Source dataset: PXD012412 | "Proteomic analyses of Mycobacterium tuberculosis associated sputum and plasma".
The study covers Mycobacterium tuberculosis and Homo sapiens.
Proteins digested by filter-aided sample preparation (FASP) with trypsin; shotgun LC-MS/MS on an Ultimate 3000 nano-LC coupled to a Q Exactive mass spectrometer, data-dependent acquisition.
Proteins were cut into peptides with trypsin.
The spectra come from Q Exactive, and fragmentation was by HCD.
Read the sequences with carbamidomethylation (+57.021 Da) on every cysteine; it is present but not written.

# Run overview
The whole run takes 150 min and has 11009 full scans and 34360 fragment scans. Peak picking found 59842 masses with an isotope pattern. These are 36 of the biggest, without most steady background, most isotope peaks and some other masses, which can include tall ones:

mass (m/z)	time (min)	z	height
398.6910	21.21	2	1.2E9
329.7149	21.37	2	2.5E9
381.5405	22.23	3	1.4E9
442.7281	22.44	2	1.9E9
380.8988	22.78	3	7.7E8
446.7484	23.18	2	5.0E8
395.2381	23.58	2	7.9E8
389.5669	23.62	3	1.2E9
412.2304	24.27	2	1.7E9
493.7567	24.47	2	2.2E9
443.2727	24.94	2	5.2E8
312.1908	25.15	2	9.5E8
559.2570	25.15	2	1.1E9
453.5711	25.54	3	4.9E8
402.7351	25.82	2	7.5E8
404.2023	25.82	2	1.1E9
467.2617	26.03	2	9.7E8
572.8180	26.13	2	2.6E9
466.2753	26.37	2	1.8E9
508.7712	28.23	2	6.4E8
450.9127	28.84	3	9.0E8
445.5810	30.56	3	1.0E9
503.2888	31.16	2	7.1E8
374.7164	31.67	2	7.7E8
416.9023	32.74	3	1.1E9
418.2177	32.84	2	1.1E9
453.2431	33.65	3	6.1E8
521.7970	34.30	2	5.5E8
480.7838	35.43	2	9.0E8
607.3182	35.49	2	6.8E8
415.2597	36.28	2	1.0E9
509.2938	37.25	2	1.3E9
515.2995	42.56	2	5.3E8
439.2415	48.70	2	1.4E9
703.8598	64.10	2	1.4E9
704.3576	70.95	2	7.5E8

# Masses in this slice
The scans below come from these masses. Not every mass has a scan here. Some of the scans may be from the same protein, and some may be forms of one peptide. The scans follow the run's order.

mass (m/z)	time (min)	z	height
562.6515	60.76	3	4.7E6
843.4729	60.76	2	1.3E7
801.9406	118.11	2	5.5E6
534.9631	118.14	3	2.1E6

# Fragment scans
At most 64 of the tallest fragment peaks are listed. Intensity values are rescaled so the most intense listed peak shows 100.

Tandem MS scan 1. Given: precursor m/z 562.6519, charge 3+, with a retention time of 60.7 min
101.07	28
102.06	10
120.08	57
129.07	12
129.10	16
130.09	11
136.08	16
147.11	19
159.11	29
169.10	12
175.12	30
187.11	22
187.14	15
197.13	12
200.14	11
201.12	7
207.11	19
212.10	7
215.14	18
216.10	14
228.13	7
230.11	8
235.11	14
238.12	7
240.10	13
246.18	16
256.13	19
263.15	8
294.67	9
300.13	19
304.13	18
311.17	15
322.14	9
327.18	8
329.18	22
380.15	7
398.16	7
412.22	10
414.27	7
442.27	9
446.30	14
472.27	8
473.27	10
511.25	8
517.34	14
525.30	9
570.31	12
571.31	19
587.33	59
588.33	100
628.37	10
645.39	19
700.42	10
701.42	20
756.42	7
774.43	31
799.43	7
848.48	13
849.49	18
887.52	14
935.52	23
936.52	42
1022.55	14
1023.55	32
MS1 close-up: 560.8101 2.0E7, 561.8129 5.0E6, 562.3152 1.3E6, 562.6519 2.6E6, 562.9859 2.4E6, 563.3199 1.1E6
Annotation: 147.11 is y1+ +K | 246.18 is y2+ +V | 446.30 is y4+ +SI | 517.34 is y5+ +A | 645.39 is y6+ +Q | 774.43 is y7+ +E | 887.52 is y8+ +L | 215.14 is b2+ +IT | 329.18 is b3+ +N | 442.27 is b4+ +L | 799.43 is b7+ +TQQ | 129.10 is y1-H2O+ | 130.09 is y1-NH3+ | 628.37 is y6-NH3+ | 756.42 is y7-H2O+ | 197.13 is b2-H2O+ | 311.17 is b3-H2O+ | 525.30 is b5-H2O+ | 1023.55 is b9-H2O+ | 187.14 is a2+ | 414.27 is a4+ | 101.07 is imm. Q | 102.06 is imm. E
Best candidate: ITNLTQQLEQASIVK (0.99)

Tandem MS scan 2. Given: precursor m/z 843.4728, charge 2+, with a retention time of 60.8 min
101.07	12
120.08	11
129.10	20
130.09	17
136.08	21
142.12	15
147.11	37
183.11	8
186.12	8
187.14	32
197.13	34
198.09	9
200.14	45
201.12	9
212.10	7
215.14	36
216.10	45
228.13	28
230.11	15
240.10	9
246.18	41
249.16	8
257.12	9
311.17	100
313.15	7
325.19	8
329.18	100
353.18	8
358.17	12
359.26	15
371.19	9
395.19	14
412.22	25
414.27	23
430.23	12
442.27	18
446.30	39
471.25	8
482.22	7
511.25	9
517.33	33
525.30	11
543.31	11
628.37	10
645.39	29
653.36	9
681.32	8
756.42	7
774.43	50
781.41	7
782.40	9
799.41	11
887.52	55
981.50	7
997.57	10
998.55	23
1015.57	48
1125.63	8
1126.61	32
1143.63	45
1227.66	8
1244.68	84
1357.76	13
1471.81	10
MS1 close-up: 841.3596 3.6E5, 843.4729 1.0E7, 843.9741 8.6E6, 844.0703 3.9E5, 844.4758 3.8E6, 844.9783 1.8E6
The same neutral mass as scan 1, at another charge and at about the same time. Recurring here: scan 1's b4+, y1+, y2+, y4+, y5+, y6+, y7+ and y8+.
Annotation: 147.11 is y1+ +K | 246.18 is y2+ +V | 359.26 is y3+ +I | 446.30 is y4+ +S | 517.33 is y5+ +A | 645.39 is y6+ +Q | 774.43 is y7+ +E | 887.52 is y8+ +L | 1015.57 is y9+ +Q | 1143.63 is y10+ +Q | 1244.68 is y11+ +T | 1357.76 is y12+ +L | 1471.81 is y13+ +N | 215.14 is b2+ +IT | 329.18 is b3+ +N | 442.27 is b4+ +L | 543.31 is b5+ +T | 129.10 is y1-H2O+ | 130.09 is y1-NH3+ | 628.37 is y6-NH3+ | 756.42 is y7-H2O+ | 997.57 is y9-H2O+ | 998.55 is y9-NH3+ | 1125.63 is y10-H2O+ | 1126.61 is y10-NH3+ | 1227.66 is y11-NH3+ | 197.13 is b2-H2O+ | 311.17 is b3-H2O+ | 525.30 is b5-H2O+ | 653.36 is b6-H2O+ | 782.40 is b7-NH3+ | 187.14 is a2+ | 414.27 is a4+ | 183.11 is SI-H2O internal | 198.09 is TN-H2O internal | 200.14 is NL-CO internal | 201.12 is SI internal | 212.10 is TQ-H2O internal | 216.10 is TN internal | 228.13 is NL internal | 230.11 is TQ internal | 257.12 is QQ internal | 353.18 is QLE-H2O internal | 358.17 is TQQ internal | 371.19 is QLE internal | 430.23 is TNLT internal | 471.25 is LTQQ internal | 101.07 is imm. Q
Best candidate: ITNLTQQLEQASIVK (0.99)

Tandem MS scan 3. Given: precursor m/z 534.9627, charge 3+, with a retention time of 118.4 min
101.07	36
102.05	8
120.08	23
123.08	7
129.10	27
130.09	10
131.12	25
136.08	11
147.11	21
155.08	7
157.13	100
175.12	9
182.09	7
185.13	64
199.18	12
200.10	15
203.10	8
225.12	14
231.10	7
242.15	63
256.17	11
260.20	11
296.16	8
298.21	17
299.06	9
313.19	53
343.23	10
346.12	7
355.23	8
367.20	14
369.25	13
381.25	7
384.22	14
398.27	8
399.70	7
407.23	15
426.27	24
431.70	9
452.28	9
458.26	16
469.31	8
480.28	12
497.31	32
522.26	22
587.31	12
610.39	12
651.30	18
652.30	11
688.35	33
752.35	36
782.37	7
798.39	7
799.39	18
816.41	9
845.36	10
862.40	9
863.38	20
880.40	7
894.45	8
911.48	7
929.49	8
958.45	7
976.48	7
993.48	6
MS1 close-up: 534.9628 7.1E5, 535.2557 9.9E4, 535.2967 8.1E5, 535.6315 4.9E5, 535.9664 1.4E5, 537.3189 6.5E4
Annotation: 147.11 is y1+ +K | 260.20 is y2+ +L | 407.23 is y3+ +M[+15.9949] | 522.26 is y4+ +D | 651.30 is y5+ +E | 752.35 is y6+ +T | 880.40 is y7+ +Q | 993.48 is y8+ +L | 185.13 is b2+ +AL | 298.21 is b3+ +L | 426.27 is b4+ +Q | 497.31 is b5+ +A | 610.39 is b6+ +I | 129.10 is y1-H2O+ | 130.09 is y1-NH3+ | 343.23 is y3-CH4SO+ | 458.26 is y4-CH4SO+ | 587.31 is y5-CH4SO+ | 688.35 is y6-CH4SO+ | 816.41 is y7-CH4SO+ | 862.40 is y7-H2O+ | 863.38 is y7-NH3+ | 431.70 is y7-H2O++ | 929.49 is y8-CH4SO+ | 480.28 is b5-NH3+ | 157.13 is a2+ | 398.27 is a4+ | 469.31 is a5+ | 200.10 is QA internal | 203.10 is TE-CO internal | 231.10 is TE internal | 242.15 is LQ internal | 313.19 is LQA internal | 346.12 is TED internal | 355.23 is LLQ internal | 101.07 is imm. Q | 102.05 is imm. E
Best candidate: ALLQAILQTEDM[+15.9949]LK (0.99)

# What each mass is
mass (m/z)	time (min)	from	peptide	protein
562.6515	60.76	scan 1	ITNLTQQLEQASIVK	DSP
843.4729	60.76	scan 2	ITNLTQQLEQASIVK	DSP
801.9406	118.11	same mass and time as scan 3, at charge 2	ALLQAILQTEDM[+15.9949]LK	DSP
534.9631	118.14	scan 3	ALLQAILQTEDM[+15.9949]LK	DSP

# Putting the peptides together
- Scans 1, 2 and 3: 2 peptides of Desmoplakin (DSP, P15924). These scans cover residues 772-785 and 1612-1626 of its 2871 residues.